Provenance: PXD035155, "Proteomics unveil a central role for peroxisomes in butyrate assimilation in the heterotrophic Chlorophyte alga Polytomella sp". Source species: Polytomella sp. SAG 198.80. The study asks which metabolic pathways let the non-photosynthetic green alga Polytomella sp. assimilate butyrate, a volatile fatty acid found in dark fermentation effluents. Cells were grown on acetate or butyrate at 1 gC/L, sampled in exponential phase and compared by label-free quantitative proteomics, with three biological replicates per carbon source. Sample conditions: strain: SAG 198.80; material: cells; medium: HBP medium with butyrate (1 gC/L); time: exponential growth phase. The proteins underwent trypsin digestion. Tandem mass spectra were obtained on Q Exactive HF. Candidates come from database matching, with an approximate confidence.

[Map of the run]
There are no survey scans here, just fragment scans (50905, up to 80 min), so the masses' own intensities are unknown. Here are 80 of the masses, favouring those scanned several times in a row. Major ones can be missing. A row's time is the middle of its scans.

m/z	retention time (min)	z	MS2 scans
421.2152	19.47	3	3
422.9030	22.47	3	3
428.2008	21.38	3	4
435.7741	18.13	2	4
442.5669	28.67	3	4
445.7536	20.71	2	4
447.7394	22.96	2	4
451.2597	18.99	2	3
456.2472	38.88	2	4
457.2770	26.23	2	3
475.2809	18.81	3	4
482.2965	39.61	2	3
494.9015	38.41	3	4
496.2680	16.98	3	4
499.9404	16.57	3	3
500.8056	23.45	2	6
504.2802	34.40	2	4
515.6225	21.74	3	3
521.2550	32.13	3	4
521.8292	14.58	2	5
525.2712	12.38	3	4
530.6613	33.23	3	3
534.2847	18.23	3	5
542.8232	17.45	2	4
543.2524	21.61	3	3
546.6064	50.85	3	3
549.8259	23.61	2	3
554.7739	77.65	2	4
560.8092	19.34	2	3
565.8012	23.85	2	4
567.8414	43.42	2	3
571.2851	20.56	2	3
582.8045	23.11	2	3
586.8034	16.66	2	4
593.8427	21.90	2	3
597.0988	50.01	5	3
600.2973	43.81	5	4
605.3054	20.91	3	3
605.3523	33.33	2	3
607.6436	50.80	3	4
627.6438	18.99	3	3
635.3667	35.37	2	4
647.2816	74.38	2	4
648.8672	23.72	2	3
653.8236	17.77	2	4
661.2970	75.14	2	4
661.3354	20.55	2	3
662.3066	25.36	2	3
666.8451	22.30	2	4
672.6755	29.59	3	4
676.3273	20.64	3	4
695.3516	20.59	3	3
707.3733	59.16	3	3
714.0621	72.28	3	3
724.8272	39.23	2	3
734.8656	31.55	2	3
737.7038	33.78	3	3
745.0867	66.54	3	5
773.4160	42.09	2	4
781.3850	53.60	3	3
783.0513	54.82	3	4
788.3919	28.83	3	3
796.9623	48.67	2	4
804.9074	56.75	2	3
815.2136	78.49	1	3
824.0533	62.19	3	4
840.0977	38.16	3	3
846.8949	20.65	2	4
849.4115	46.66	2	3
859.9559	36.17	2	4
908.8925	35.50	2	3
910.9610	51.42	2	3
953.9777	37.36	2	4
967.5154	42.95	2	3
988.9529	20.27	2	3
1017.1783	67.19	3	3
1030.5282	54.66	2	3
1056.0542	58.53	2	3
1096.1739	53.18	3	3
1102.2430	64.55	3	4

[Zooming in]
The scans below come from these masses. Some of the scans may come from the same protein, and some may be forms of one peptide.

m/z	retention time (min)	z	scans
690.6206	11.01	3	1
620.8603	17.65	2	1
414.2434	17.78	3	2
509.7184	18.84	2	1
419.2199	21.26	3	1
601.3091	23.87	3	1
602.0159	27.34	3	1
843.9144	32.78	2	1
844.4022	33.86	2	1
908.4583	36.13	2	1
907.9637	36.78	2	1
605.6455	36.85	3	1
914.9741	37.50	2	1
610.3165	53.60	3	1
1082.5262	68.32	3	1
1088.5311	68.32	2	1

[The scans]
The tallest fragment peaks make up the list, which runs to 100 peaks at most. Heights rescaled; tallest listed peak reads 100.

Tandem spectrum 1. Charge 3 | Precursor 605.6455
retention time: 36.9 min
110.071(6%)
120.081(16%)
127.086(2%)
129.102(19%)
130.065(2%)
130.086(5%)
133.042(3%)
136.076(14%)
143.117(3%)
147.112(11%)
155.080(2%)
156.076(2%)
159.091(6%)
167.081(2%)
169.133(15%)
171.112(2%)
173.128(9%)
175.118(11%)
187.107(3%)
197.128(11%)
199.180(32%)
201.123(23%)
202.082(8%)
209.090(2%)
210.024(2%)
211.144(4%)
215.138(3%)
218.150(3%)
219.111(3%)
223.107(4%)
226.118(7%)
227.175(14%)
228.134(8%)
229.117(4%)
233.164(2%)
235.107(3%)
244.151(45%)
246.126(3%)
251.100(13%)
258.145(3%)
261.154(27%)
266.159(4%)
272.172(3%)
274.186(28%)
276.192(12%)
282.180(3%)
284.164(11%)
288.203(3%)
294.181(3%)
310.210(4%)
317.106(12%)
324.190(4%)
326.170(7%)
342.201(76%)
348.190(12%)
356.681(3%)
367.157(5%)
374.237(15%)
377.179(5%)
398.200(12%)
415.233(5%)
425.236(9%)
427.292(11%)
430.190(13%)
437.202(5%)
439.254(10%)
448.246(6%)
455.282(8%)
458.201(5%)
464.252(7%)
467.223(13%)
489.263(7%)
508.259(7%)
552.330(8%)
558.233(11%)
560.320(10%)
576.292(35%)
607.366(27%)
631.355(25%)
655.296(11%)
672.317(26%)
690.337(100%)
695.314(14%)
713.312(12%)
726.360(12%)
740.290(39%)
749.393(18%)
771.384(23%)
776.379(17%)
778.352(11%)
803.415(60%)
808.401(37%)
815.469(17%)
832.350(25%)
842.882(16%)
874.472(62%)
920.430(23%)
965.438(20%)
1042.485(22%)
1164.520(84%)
First choice: LIDIPVSNC[Carbamidomethyl]LNSDINK (99%)
Protein: glucose-1-phosphate adenylyltransferase (PPAR00522_LOCUS19356, A0A7S0VIV1, Polytomella parva)
Annotation:
129.102,y1-H2O+
130.086,y1-NH3+
133.042,C(cam) immonium
147.112,y1+
199.180,a2+
227.175,b2+
261.154,y2+
310.210,internal IPV
317.106,internal NSD
324.190,b3-H2O+
326.170,internal DIP
342.201,b3+
374.237,y3+
398.200,internal PVSN
425.236,internal DIPV
430.190,internal LNSD
439.254,internal IDIP
455.282,b4+
489.263,y4+
552.330,b5+
558.233,internal PVSNC[Carbamidomethyl]
576.292,y5+
672.317,y12-NH3++
690.337,y6+
803.415,y7+
1164.520,y10+

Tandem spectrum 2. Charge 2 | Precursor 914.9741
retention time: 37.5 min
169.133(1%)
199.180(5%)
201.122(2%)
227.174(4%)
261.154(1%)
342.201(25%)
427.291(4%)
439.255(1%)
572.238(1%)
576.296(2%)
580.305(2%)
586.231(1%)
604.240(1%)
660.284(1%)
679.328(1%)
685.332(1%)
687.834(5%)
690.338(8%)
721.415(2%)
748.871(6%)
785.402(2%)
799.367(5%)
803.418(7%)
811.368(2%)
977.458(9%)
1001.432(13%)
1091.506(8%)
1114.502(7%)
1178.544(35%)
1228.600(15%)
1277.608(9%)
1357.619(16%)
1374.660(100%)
Compared with scan 1, the neutral mass is about 14.02 Da heavier. Recurring here: scan 1's b2+, b3+, y2+, y5+, y6+ and y7+. Moved by the same mass: that scan's y10+ to 1178.544.
First choice: LIDIPVSNC[Propionamide]LNSDINK (90%)
Protein: glucose-1-phosphate adenylyltransferase (PPAR00522_LOCUS19356, A0A7S0VIV1, Polytomella parva)
Annotation:
199.180,a2+
227.174,b2+
261.154,y2+
342.201,b3+
439.255,internal IDIP
576.296,y5+
679.328,y12-NH3++
685.332,internal PVSNC[Propionamide]L
687.834,y12++
690.338,y6+
785.402,y7-H2O+
803.418,y7+
977.458,y8+
1091.506,y9+
1178.544,y10+
1277.608,y11+
1374.660,y12+

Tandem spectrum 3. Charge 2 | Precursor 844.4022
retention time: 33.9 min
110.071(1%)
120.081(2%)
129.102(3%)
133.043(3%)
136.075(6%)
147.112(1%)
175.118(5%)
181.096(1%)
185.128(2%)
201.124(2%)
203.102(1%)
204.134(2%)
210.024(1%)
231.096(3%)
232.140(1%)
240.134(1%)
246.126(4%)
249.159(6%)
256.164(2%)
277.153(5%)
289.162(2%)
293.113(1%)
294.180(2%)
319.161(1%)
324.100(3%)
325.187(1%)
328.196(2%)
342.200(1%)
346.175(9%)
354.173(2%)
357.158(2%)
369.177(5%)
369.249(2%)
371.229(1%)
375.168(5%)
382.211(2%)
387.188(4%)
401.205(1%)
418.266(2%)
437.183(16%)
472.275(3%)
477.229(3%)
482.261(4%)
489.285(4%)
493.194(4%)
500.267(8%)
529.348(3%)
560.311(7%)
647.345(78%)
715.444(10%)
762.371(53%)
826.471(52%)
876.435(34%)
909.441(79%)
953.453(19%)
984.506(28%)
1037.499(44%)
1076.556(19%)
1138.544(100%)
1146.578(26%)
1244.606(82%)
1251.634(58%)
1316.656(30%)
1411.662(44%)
First choice: IYC[Carbamidomethyl]LTQFN[Deamidated]SASLNR (99%)
Protein: glucose-1-phosphate adenylyltransferase (PPAR00522_LOCUS19356, A0A7S0VIV1, Polytomella parva)
Annotation:
120.081,F immonium
133.043,C(cam) immonium
136.075,Y immonium
175.118,y1+
201.124,internal SL
249.159,a2+
277.153,b2+
289.162,y2+
324.100,internal YC[Carbamidomethyl]
357.158,internal C[Carbamidomethyl]LT-H2O
375.168,internal C[Carbamidomethyl]LT
437.183,b3+
560.311,y5+
647.345,y6+
762.371,y7+
909.441,y8+
1037.499,y9+
1138.544,y10+
1251.634,y11+
1411.662,y12+

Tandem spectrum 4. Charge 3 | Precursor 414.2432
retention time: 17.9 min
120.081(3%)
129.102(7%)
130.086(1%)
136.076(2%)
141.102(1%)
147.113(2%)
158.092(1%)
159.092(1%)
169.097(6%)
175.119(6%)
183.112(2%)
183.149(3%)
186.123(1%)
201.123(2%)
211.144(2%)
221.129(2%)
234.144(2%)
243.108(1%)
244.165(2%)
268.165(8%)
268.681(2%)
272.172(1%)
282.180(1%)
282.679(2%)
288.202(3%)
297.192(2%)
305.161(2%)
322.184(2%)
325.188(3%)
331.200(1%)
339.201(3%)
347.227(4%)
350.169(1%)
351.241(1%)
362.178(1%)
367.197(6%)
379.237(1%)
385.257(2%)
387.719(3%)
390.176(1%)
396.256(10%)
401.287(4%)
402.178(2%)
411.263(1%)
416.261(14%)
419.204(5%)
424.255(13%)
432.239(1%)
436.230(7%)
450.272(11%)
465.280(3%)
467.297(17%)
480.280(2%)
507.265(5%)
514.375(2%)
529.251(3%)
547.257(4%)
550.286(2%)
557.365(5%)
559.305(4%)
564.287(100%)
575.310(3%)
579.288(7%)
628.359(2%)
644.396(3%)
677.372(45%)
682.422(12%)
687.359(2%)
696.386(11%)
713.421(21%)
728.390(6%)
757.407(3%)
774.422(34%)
First choice: AKPAVPLGANFR (98%)
Protein: glucose-1-phosphate adenylyltransferase (PPAR00522_LOCUS19356, A0A7S0VIV1, Polytomella parva)
Annotation:
120.081,F immonium
141.102,internal PA-CO
158.092,y1-NH3+
169.097,internal PA
175.119,y1+
183.112,b2-NH3+
183.149,internal PL-CO
211.144,internal PL
243.108,internal GAN
268.165,internal PAV
282.679,b6++
297.192,b3+
305.161,y2-NH3+
322.184,y2+
339.201,internal PLGA
387.719,y7++
390.176,internal GANF
419.204,y3-NH3+
436.230,y3+
450.272,b5-NH3+
467.297,b5+
507.265,y4+
547.257,y5-NH3+
564.287,y5+
677.372,y6+
774.422,y7+

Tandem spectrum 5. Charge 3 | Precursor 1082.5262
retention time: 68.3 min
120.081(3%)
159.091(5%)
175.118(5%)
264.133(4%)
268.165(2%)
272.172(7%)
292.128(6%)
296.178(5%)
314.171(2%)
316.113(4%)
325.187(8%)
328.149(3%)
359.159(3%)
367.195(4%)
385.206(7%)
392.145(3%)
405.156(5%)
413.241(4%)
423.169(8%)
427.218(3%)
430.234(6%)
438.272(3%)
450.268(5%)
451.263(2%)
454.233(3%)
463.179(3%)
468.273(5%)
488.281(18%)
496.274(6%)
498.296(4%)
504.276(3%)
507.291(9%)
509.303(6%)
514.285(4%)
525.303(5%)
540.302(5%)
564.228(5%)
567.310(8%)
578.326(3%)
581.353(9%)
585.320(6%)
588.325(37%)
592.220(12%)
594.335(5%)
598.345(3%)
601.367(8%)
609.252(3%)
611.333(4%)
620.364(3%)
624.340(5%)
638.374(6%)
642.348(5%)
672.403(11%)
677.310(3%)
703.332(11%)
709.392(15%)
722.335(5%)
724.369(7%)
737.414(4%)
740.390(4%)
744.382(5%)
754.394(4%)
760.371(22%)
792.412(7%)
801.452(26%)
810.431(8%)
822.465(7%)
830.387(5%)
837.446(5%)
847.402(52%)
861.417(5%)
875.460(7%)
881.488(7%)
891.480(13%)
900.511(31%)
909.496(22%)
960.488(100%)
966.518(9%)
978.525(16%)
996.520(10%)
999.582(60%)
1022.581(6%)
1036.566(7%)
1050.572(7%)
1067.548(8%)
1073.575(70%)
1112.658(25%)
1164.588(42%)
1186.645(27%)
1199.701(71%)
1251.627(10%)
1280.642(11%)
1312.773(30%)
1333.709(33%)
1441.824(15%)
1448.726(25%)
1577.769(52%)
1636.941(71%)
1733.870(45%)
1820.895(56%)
First choice: QYMWLFDEALQSGVEDFLILSGDHLYR (98%)
Protein: glucose-1-phosphate adenylyltransferase (PPAR00522_LOCUS19356, A0A7S0VIV1, Polytomella parva)
Annotation:
120.081,F immonium
159.091,W immonium
175.118,y1+
264.133,a2+
292.128,b2+
314.171,internal EAL
316.113,internal DEA
392.145,internal FDE
405.156,b3-H2O+
423.169,b3+
451.263,y3+
463.179,internal FDEA
585.320,y10-NH3++
588.325,y4+
592.220,b4-NH3+
609.252,b4+
722.335,b5+
760.371,y6+
830.387,y7-NH3+
847.402,y7+
960.488,y8+
1073.575,y9+
1186.645,y10+
1333.709,y11+
1448.726,y12+
1577.769,y13+
1733.870,y15+
1820.895,y16+

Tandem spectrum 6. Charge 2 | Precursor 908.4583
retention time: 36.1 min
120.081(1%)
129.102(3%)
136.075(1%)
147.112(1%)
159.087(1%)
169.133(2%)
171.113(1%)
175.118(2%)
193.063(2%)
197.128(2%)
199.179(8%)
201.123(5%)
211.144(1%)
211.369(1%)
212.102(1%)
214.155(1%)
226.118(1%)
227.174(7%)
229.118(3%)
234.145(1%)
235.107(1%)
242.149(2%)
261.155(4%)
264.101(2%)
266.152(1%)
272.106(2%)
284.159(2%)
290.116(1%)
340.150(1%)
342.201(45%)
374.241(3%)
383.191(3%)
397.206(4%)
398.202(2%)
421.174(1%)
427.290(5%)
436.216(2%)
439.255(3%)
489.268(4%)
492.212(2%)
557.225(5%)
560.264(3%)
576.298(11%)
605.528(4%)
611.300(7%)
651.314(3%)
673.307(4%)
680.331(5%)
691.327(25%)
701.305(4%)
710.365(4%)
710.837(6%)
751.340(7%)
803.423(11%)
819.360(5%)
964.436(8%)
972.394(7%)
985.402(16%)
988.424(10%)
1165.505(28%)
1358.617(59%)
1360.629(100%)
Against scan 1, the neutral mass is about 0.99 Da heavier. Shared peaks include that scan's b2+, b3+, y1+, y2+, y3+, y4+ and y5+. Shifted by that mass: scan 1's y6+ to 691.327, y10+ to 1165.505.
First choice: LIDIPVSNC[Carbamidomethyl]LN[Deamidated]SDINK (95%)
Protein: glucose-1-phosphate adenylyltransferase (PPAR00522_LOCUS19356, A0A7S0VIV1, Polytomella parva)
Annotation:
129.102,y1-H2O+
147.112,y1+
199.179,a2+
227.174,b2+
261.155,y2+
284.159,internal PVS
342.201,b3+
374.241,y3+
398.202,internal PVSN
439.255,internal IDIP
489.268,y4+
576.298,y5+
673.307,y6-H2O+
691.327,y6+
964.436,y8+
1165.505,y10+

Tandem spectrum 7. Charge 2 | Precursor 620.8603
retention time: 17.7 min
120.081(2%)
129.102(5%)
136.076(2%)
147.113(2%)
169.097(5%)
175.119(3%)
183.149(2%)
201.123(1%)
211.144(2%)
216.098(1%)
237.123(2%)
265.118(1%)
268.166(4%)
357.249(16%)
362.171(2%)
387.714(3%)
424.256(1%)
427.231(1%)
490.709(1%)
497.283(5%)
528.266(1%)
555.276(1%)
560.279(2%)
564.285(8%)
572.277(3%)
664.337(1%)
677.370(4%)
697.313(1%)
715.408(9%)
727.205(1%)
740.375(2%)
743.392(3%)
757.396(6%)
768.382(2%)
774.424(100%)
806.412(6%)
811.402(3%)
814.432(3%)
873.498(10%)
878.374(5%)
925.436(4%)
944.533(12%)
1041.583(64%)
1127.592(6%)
Same neutral mass as scan 4, in a different charge state and at about the same time. Recurring here: scan 4's y1+, y5+, y6+, y7+ and y7++.
First choice: AKPAVPLGANFR (99%)
Protein: glucose-1-phosphate adenylyltransferase (PPAR00522_LOCUS19356, A0A7S0VIV1, Polytomella parva)
Annotation:
120.081,F immonium
169.097,internal PA
175.119,y1+
183.149,internal PL-CO
211.144,internal PL
268.166,internal PAV
387.714,y7++
564.285,y5+
677.370,y6+
757.396,y7-NH3+
774.424,y7+
873.498,y8+
944.533,y9+
1041.583,y10+

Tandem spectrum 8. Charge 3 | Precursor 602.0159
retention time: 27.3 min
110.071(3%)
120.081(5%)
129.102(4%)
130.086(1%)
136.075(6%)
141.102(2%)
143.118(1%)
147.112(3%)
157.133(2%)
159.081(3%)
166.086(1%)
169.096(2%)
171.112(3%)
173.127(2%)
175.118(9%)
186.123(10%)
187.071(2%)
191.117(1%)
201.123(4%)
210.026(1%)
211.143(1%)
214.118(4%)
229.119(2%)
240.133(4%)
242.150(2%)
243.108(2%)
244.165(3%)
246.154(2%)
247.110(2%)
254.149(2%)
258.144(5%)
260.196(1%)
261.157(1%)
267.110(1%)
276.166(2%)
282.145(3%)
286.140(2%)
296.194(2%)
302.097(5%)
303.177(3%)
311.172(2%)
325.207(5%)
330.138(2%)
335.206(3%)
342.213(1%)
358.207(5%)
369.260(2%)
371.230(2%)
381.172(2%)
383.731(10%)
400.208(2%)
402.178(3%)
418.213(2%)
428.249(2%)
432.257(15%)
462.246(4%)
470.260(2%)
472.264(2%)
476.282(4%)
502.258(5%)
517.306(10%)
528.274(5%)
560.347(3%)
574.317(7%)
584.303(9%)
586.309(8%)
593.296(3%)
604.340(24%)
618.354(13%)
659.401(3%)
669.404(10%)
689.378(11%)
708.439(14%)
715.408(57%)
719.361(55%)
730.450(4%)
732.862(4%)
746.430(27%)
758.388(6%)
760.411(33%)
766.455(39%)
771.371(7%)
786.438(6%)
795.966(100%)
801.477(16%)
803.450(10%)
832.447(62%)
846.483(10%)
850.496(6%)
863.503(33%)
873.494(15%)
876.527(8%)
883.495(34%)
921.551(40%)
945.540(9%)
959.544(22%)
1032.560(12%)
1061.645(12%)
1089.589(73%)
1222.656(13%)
First choice: NVVLRPLEPAPTSALAR (99%)
Protein: SNU114 homolog (PPAR00522_LOCUS5421, A0A7S0YGH6, Polytomella parva)
Annotation:
175.118,y1+
186.123,a2+
214.118,b2+
246.154,y2+
286.140,internal PTS
342.213,y3-NH3+
358.207,y7++
369.260,internal VLR
470.260,internal PTSAL
517.306,y5+
618.354,y6+
715.408,y7+
746.430,y14++
786.438,y8+
795.966,y15++
883.495,y9+
921.551,b8+
1222.656,y12+

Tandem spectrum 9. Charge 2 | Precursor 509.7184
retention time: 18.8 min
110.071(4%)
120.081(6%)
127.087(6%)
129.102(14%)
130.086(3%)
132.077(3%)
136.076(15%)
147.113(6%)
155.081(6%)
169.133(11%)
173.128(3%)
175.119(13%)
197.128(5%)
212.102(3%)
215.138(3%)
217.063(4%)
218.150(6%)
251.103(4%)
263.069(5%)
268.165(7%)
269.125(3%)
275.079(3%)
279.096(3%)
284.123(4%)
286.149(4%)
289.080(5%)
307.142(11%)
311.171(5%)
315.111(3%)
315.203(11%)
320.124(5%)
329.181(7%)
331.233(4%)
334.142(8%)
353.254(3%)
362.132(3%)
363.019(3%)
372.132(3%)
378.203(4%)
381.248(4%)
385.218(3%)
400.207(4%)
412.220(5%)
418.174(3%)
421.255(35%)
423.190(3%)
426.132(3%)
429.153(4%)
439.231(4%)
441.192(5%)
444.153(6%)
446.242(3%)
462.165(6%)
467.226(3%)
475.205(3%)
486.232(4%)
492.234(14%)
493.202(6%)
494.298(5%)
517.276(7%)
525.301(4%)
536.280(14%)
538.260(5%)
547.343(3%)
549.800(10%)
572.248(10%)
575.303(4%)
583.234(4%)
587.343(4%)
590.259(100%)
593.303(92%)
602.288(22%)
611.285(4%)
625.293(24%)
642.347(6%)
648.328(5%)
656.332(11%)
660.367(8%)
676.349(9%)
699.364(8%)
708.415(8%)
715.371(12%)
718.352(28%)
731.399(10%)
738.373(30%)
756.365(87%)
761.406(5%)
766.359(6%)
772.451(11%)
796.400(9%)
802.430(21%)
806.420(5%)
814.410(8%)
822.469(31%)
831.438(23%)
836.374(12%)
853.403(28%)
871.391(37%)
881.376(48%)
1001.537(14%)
First choice: M[Oxidation]DYGDFVR (99%)
Protein: glucose-1-phosphate adenylyltransferase (PPAR00522_LOCUS19356, A0A7S0VIV1, Polytomella parva)
Annotation:
120.081,F immonium
136.076,Y immonium
175.119,y1+
263.069,b2+
320.124,internal GDF
362.132,b3-CH4SO+
421.255,y3+
426.132,b3+
536.280,y4+
593.303,y5+
756.365,y6+
871.391,y7+

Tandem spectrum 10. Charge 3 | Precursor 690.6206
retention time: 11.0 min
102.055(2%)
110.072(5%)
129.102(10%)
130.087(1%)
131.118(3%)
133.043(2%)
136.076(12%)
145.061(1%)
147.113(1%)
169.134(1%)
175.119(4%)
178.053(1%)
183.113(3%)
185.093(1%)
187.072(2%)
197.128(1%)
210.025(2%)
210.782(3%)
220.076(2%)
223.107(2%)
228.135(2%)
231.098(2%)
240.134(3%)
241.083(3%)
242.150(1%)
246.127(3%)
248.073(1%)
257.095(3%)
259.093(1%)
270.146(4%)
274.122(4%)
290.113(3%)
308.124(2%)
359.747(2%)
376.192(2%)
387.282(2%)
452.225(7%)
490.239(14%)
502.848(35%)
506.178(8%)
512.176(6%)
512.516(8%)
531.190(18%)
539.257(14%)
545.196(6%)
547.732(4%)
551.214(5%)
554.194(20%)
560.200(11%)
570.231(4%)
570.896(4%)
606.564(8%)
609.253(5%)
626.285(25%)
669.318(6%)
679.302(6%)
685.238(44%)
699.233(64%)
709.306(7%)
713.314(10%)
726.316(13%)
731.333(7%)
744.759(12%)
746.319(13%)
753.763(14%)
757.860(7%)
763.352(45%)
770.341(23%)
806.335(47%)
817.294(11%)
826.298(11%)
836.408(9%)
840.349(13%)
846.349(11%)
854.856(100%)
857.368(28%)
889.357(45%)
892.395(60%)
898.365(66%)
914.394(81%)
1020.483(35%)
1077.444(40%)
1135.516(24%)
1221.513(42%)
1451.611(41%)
First choice: LC[Carbamidomethyl]SPC[Carbamidomethyl]SDNDKEC[Carbamidomethyl]INSNR isolated at M+1 (99%)
Protein: Fe2OG dioxygenase domain-containing protein (PPAR00522_LOCUS16286, A0A7S0YLU1, Polytomella parva)
Annotation:
102.055,E immonium
133.043,C(cam) immonium
175.119,y1+
185.093,internal SP
228.135,internal IN
246.127,a2+
274.122,b2+
376.192,y3+
490.239,y4+
726.316,y12++
746.319,y6-NH3+
763.352,y6+
806.335,y13++
846.349,y14-NH3++
854.856,y14++
889.357,y15-H2O++
892.395,y7+
898.365,y15++
1020.483,y8+
1135.516,y9+
1451.611,y12+

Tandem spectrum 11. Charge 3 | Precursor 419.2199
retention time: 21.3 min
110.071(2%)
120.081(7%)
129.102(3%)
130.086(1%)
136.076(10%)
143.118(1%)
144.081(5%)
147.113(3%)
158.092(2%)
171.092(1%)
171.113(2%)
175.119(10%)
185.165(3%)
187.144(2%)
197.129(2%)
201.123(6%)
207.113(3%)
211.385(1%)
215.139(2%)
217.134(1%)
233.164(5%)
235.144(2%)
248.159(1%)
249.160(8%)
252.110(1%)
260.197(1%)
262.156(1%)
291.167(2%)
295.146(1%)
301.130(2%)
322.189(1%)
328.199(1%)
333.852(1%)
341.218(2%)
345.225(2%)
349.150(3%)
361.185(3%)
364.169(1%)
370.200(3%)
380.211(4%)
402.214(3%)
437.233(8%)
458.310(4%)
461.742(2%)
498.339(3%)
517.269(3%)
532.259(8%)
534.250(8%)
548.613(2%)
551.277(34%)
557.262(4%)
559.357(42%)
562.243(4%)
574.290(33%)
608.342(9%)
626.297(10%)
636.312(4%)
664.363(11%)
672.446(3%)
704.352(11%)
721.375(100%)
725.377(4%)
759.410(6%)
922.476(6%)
First choice: AYVYHNFLTK (60%)
Protein: Fe2OG dioxygenase domain-containing protein (PPAR00522_LOCUS16286, A0A7S0YLU1, Polytomella parva), if the peptide is right
Annotation:
110.071,H immonium
120.081,F immonium
129.102,y1-H2O+
130.086,y1-NH3+
136.076,Y immonium
147.113,y1+
207.113,a2+
248.159,y2+
380.211,y6++
461.742,y7++
759.410,y6+
922.476,y7+

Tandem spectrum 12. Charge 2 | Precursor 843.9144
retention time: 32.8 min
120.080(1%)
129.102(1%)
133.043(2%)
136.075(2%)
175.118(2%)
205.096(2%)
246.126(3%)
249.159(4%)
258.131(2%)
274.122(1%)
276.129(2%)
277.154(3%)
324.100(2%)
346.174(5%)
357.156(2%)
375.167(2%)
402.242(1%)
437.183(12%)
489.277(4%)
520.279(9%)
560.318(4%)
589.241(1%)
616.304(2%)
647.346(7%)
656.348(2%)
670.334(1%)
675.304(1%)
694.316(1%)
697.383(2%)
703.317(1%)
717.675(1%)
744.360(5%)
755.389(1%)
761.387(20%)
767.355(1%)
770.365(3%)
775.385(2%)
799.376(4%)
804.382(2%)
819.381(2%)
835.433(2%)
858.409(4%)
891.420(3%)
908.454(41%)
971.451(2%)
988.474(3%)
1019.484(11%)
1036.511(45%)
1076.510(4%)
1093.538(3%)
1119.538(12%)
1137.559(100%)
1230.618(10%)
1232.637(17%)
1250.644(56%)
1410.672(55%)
Relative to scan 3, this peptide measures about 0.98 Da lighter. Recurring here: scan 3's b2+, b3+, y1+, y5+ and y6+. Moved by the same mass: that scan's y7+ to 761.387, y8+ to 908.454, y9+ to 1036.511, y10+ to 1137.559, y11+ to 1250.644.
First choice: IYC[Carbamidomethyl]LTQFNSASLNR (99%)
Protein: glucose-1-phosphate adenylyltransferase (PPAR00522_LOCUS19356, A0A7S0VIV1, Polytomella parva)
Annotation:
120.080,F immonium
133.043,C(cam) immonium
136.075,Y immonium
175.118,y1+
246.126,internal C[Carbamidomethyl]L-CO
249.159,a2+
274.122,internal C[Carbamidomethyl]L
277.154,b2+
324.100,internal YC[Carbamidomethyl]
357.156,internal C[Carbamidomethyl]LT-H2O
375.167,internal C[Carbamidomethyl]LT
402.242,y3+
437.183,b3+
489.277,y4+
560.318,y5+
647.346,y6+
744.360,y7-NH3+
761.387,y7+
891.420,y8-NH3+
908.454,y8+
1019.484,y9-NH3+
1036.511,y9+
1137.559,y10+
1232.637,y11-H2O+
1250.644,y11+
1410.672,y12+

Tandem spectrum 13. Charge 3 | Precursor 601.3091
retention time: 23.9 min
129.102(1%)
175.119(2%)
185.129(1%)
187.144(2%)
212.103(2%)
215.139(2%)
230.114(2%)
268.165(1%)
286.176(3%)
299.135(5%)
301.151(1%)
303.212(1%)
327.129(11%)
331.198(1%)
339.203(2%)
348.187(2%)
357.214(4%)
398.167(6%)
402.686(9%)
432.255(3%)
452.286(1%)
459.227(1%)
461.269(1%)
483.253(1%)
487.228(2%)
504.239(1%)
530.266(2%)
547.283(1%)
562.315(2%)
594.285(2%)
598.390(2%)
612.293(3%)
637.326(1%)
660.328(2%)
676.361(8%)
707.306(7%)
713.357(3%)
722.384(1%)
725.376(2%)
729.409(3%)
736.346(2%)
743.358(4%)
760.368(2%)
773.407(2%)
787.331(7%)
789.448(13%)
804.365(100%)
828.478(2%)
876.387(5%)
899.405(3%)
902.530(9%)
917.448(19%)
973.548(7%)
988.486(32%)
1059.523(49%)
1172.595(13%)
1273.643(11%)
First choice: ESGAAITIAALPC[Carbamidomethyl]DEKR (99%)
Protein: glucose-1-phosphate adenylyltransferase (PPAR00522_LOCUS19356, A0A7S0VIV1, Polytomella parva)
Annotation:
175.119,y1+
185.129,internal AI
187.144,internal IT-CO
215.139,internal IT
268.165,internal AIT-H2O
286.176,internal AIT
303.212,y2+
327.129,b4-H2O+
357.214,internal AAIT
398.167,b5-H2O+
402.686,y6++
432.255,y3+
459.227,y7++
530.266,y9++
547.283,y4+
612.293,b7-H2O+
637.326,y11++
707.306,y5+
725.376,b8-H2O+
787.331,y6-NH3+
804.365,y6+
917.448,y7+
988.486,y8+
1059.523,y9+
1172.595,y10+
1273.643,y11+

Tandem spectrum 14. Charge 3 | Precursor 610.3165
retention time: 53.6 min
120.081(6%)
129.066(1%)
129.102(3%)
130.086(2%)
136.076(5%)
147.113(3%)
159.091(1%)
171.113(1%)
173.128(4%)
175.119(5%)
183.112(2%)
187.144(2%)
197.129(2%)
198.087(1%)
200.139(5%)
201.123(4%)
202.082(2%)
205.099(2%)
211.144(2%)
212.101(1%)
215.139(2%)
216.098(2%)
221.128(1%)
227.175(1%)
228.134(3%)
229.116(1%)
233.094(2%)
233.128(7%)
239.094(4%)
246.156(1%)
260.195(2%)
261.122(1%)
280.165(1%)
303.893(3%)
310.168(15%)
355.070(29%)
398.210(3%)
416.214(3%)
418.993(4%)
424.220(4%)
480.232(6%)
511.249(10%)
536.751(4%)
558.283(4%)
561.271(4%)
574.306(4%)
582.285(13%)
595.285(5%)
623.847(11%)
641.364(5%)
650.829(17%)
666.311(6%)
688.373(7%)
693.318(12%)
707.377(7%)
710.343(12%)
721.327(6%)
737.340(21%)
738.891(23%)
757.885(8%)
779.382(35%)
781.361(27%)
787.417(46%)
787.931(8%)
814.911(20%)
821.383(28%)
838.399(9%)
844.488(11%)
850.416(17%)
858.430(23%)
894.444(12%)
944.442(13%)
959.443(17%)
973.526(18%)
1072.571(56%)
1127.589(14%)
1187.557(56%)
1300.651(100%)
First choice: unknown

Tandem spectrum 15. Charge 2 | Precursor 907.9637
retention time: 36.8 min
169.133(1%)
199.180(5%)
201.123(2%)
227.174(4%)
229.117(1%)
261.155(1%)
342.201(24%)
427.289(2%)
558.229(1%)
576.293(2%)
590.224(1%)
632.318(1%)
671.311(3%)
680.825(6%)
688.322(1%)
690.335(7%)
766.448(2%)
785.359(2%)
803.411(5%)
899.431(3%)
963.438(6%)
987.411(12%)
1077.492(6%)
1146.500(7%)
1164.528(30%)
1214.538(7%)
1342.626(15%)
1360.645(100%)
Same neutral mass as scan 1, at another charge and at about the same time. Shared peaks include scan 1's b2+, b3+, y2+, y5+, y6+, y7+ and y10+.
First choice: LIDIPVSNC[Carbamidomethyl]LNSDINK (99%)
Protein: glucose-1-phosphate adenylyltransferase (PPAR00522_LOCUS19356, A0A7S0VIV1, Polytomella parva)
Annotation:
199.180,a2+
201.123,internal ID-CO
227.174,b2+
229.117,internal ID
261.155,y2+
342.201,b3+
558.229,internal PVSNC[Carbamidomethyl]
576.293,y5+
671.311,internal PVSNC[Carbamidomethyl]L
680.825,y12++
690.335,y6+
803.411,y7+
963.438,y8+
1077.492,y9+
1146.500,y10-H2O+
1164.528,y10+
1342.626,y12-H2O+
1360.645,y12+

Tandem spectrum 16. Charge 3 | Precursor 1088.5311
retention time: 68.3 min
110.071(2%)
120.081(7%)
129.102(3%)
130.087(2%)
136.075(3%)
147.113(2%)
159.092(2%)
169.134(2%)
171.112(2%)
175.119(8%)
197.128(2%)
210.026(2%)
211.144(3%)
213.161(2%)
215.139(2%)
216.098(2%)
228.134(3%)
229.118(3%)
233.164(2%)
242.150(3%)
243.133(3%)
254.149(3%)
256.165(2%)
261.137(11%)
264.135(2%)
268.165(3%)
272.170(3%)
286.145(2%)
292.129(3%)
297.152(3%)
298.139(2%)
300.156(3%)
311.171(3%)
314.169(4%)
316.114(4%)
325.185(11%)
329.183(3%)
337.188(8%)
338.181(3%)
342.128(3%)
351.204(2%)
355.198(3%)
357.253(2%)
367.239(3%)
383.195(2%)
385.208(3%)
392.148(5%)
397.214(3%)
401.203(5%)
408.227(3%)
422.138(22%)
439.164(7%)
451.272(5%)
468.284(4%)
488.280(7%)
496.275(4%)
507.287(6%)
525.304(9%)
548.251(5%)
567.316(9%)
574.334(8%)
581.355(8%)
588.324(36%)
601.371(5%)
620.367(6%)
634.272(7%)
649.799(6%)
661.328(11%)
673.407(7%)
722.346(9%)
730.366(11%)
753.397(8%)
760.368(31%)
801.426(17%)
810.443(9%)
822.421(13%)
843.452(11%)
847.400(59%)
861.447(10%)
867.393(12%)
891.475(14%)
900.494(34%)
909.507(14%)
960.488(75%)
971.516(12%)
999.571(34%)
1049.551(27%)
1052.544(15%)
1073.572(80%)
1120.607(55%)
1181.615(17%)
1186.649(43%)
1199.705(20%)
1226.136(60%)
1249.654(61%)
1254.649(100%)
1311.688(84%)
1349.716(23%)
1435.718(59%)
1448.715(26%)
First choice: QYM[Oxidation]WLFDEALQSGVEDFLILSGDHLYR isolated at M+2 (90%)
Protein: glucose-1-phosphate adenylyltransferase (PPAR00522_LOCUS19356, A0A7S0VIV1, Polytomella parva)
Annotation:
110.071,H immonium
120.081,F immonium
136.075,Y immonium
159.092,W immonium
175.119,y1+
264.135,a2+
292.129,b2+
311.171,internal LQS-H2O
314.169,internal EAL
316.114,internal DEA
329.183,internal LQS
338.181,y2+
422.138,b3-NH3+
439.164,b3+
588.324,y4+
760.368,y6+
847.400,y7+
867.393,b6-H2O+
960.488,y8+
1073.572,y9+
1186.649,y10+

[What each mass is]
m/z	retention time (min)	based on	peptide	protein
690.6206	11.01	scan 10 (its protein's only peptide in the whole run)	LC[Carbamidomethyl]SPC[Carbamidomethyl]SDNDKEC[Carbamidomethyl]INSNR isolated at M+1	Fe2OG dioxygenase domain-containing protein (A0A7S0YLU1) (rests on one peptide)
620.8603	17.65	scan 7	AKPAVPLGANFR	glucose-1-phosphate adenylyltransferase (A0A7S0VIV1)
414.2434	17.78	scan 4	AKPAVPLGANFR	glucose-1-phosphate adenylyltransferase (A0A7S0VIV1)
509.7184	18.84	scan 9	M[Oxidation]DYGDFVR	glucose-1-phosphate adenylyltransferase (A0A7S0VIV1)
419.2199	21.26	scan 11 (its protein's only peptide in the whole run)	AYVYHNFLTK (uncertain)	Fe2OG dioxygenase domain-containing protein (A0A7S0YLU1), if the peptide is right (rests on one peptide)
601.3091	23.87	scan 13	ESGAAITIAALPC[Carbamidomethyl]DEKR	glucose-1-phosphate adenylyltransferase (A0A7S0VIV1)
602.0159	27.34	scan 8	NVVLRPLEPAPTSALAR	SNU114 homolog (A0A7S0YGH6)
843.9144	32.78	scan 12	IYC[Carbamidomethyl]LTQFNSASLNR	glucose-1-phosphate adenylyltransferase (A0A7S0VIV1)
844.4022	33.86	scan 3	IYC[Carbamidomethyl]LTQFN[Deamidated]SASLNR	glucose-1-phosphate adenylyltransferase (A0A7S0VIV1)
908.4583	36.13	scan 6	LIDIPVSNC[Carbamidomethyl]LN[Deamidated]SDINK	glucose-1-phosphate adenylyltransferase (A0A7S0VIV1)
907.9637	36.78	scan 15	LIDIPVSNC[Carbamidomethyl]LNSDINK	glucose-1-phosphate adenylyltransferase (A0A7S0VIV1)
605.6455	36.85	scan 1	LIDIPVSNC[Carbamidomethyl]LNSDINK	glucose-1-phosphate adenylyltransferase (A0A7S0VIV1)
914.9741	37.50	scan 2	LIDIPVSNC[Propionamide]LNSDINK	glucose-1-phosphate adenylyltransferase (A0A7S0VIV1)
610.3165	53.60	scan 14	unlabelled	-
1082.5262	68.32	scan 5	QYMWLFDEALQSGVEDFLILSGDHLYR	glucose-1-phosphate adenylyltransferase (A0A7S0VIV1)
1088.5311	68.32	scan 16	QYM[Oxidation]WLFDEALQSGVEDFLILSGDHLYR isolated at M+2	glucose-1-phosphate adenylyltransferase (A0A7S0VIV1)

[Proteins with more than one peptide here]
- Scans 1, 2, 3, 4, 5, 6, 7, 9, 12, 13, 15 and 16: 6 peptides of glucose-1-phosphate adenylyltransferase (PPAR00522_LOCUS19356, A0A7S0VIV1, Polytomella parva). These scans cover residues 100-141, 188-222 and 226-242 of its 268 residues.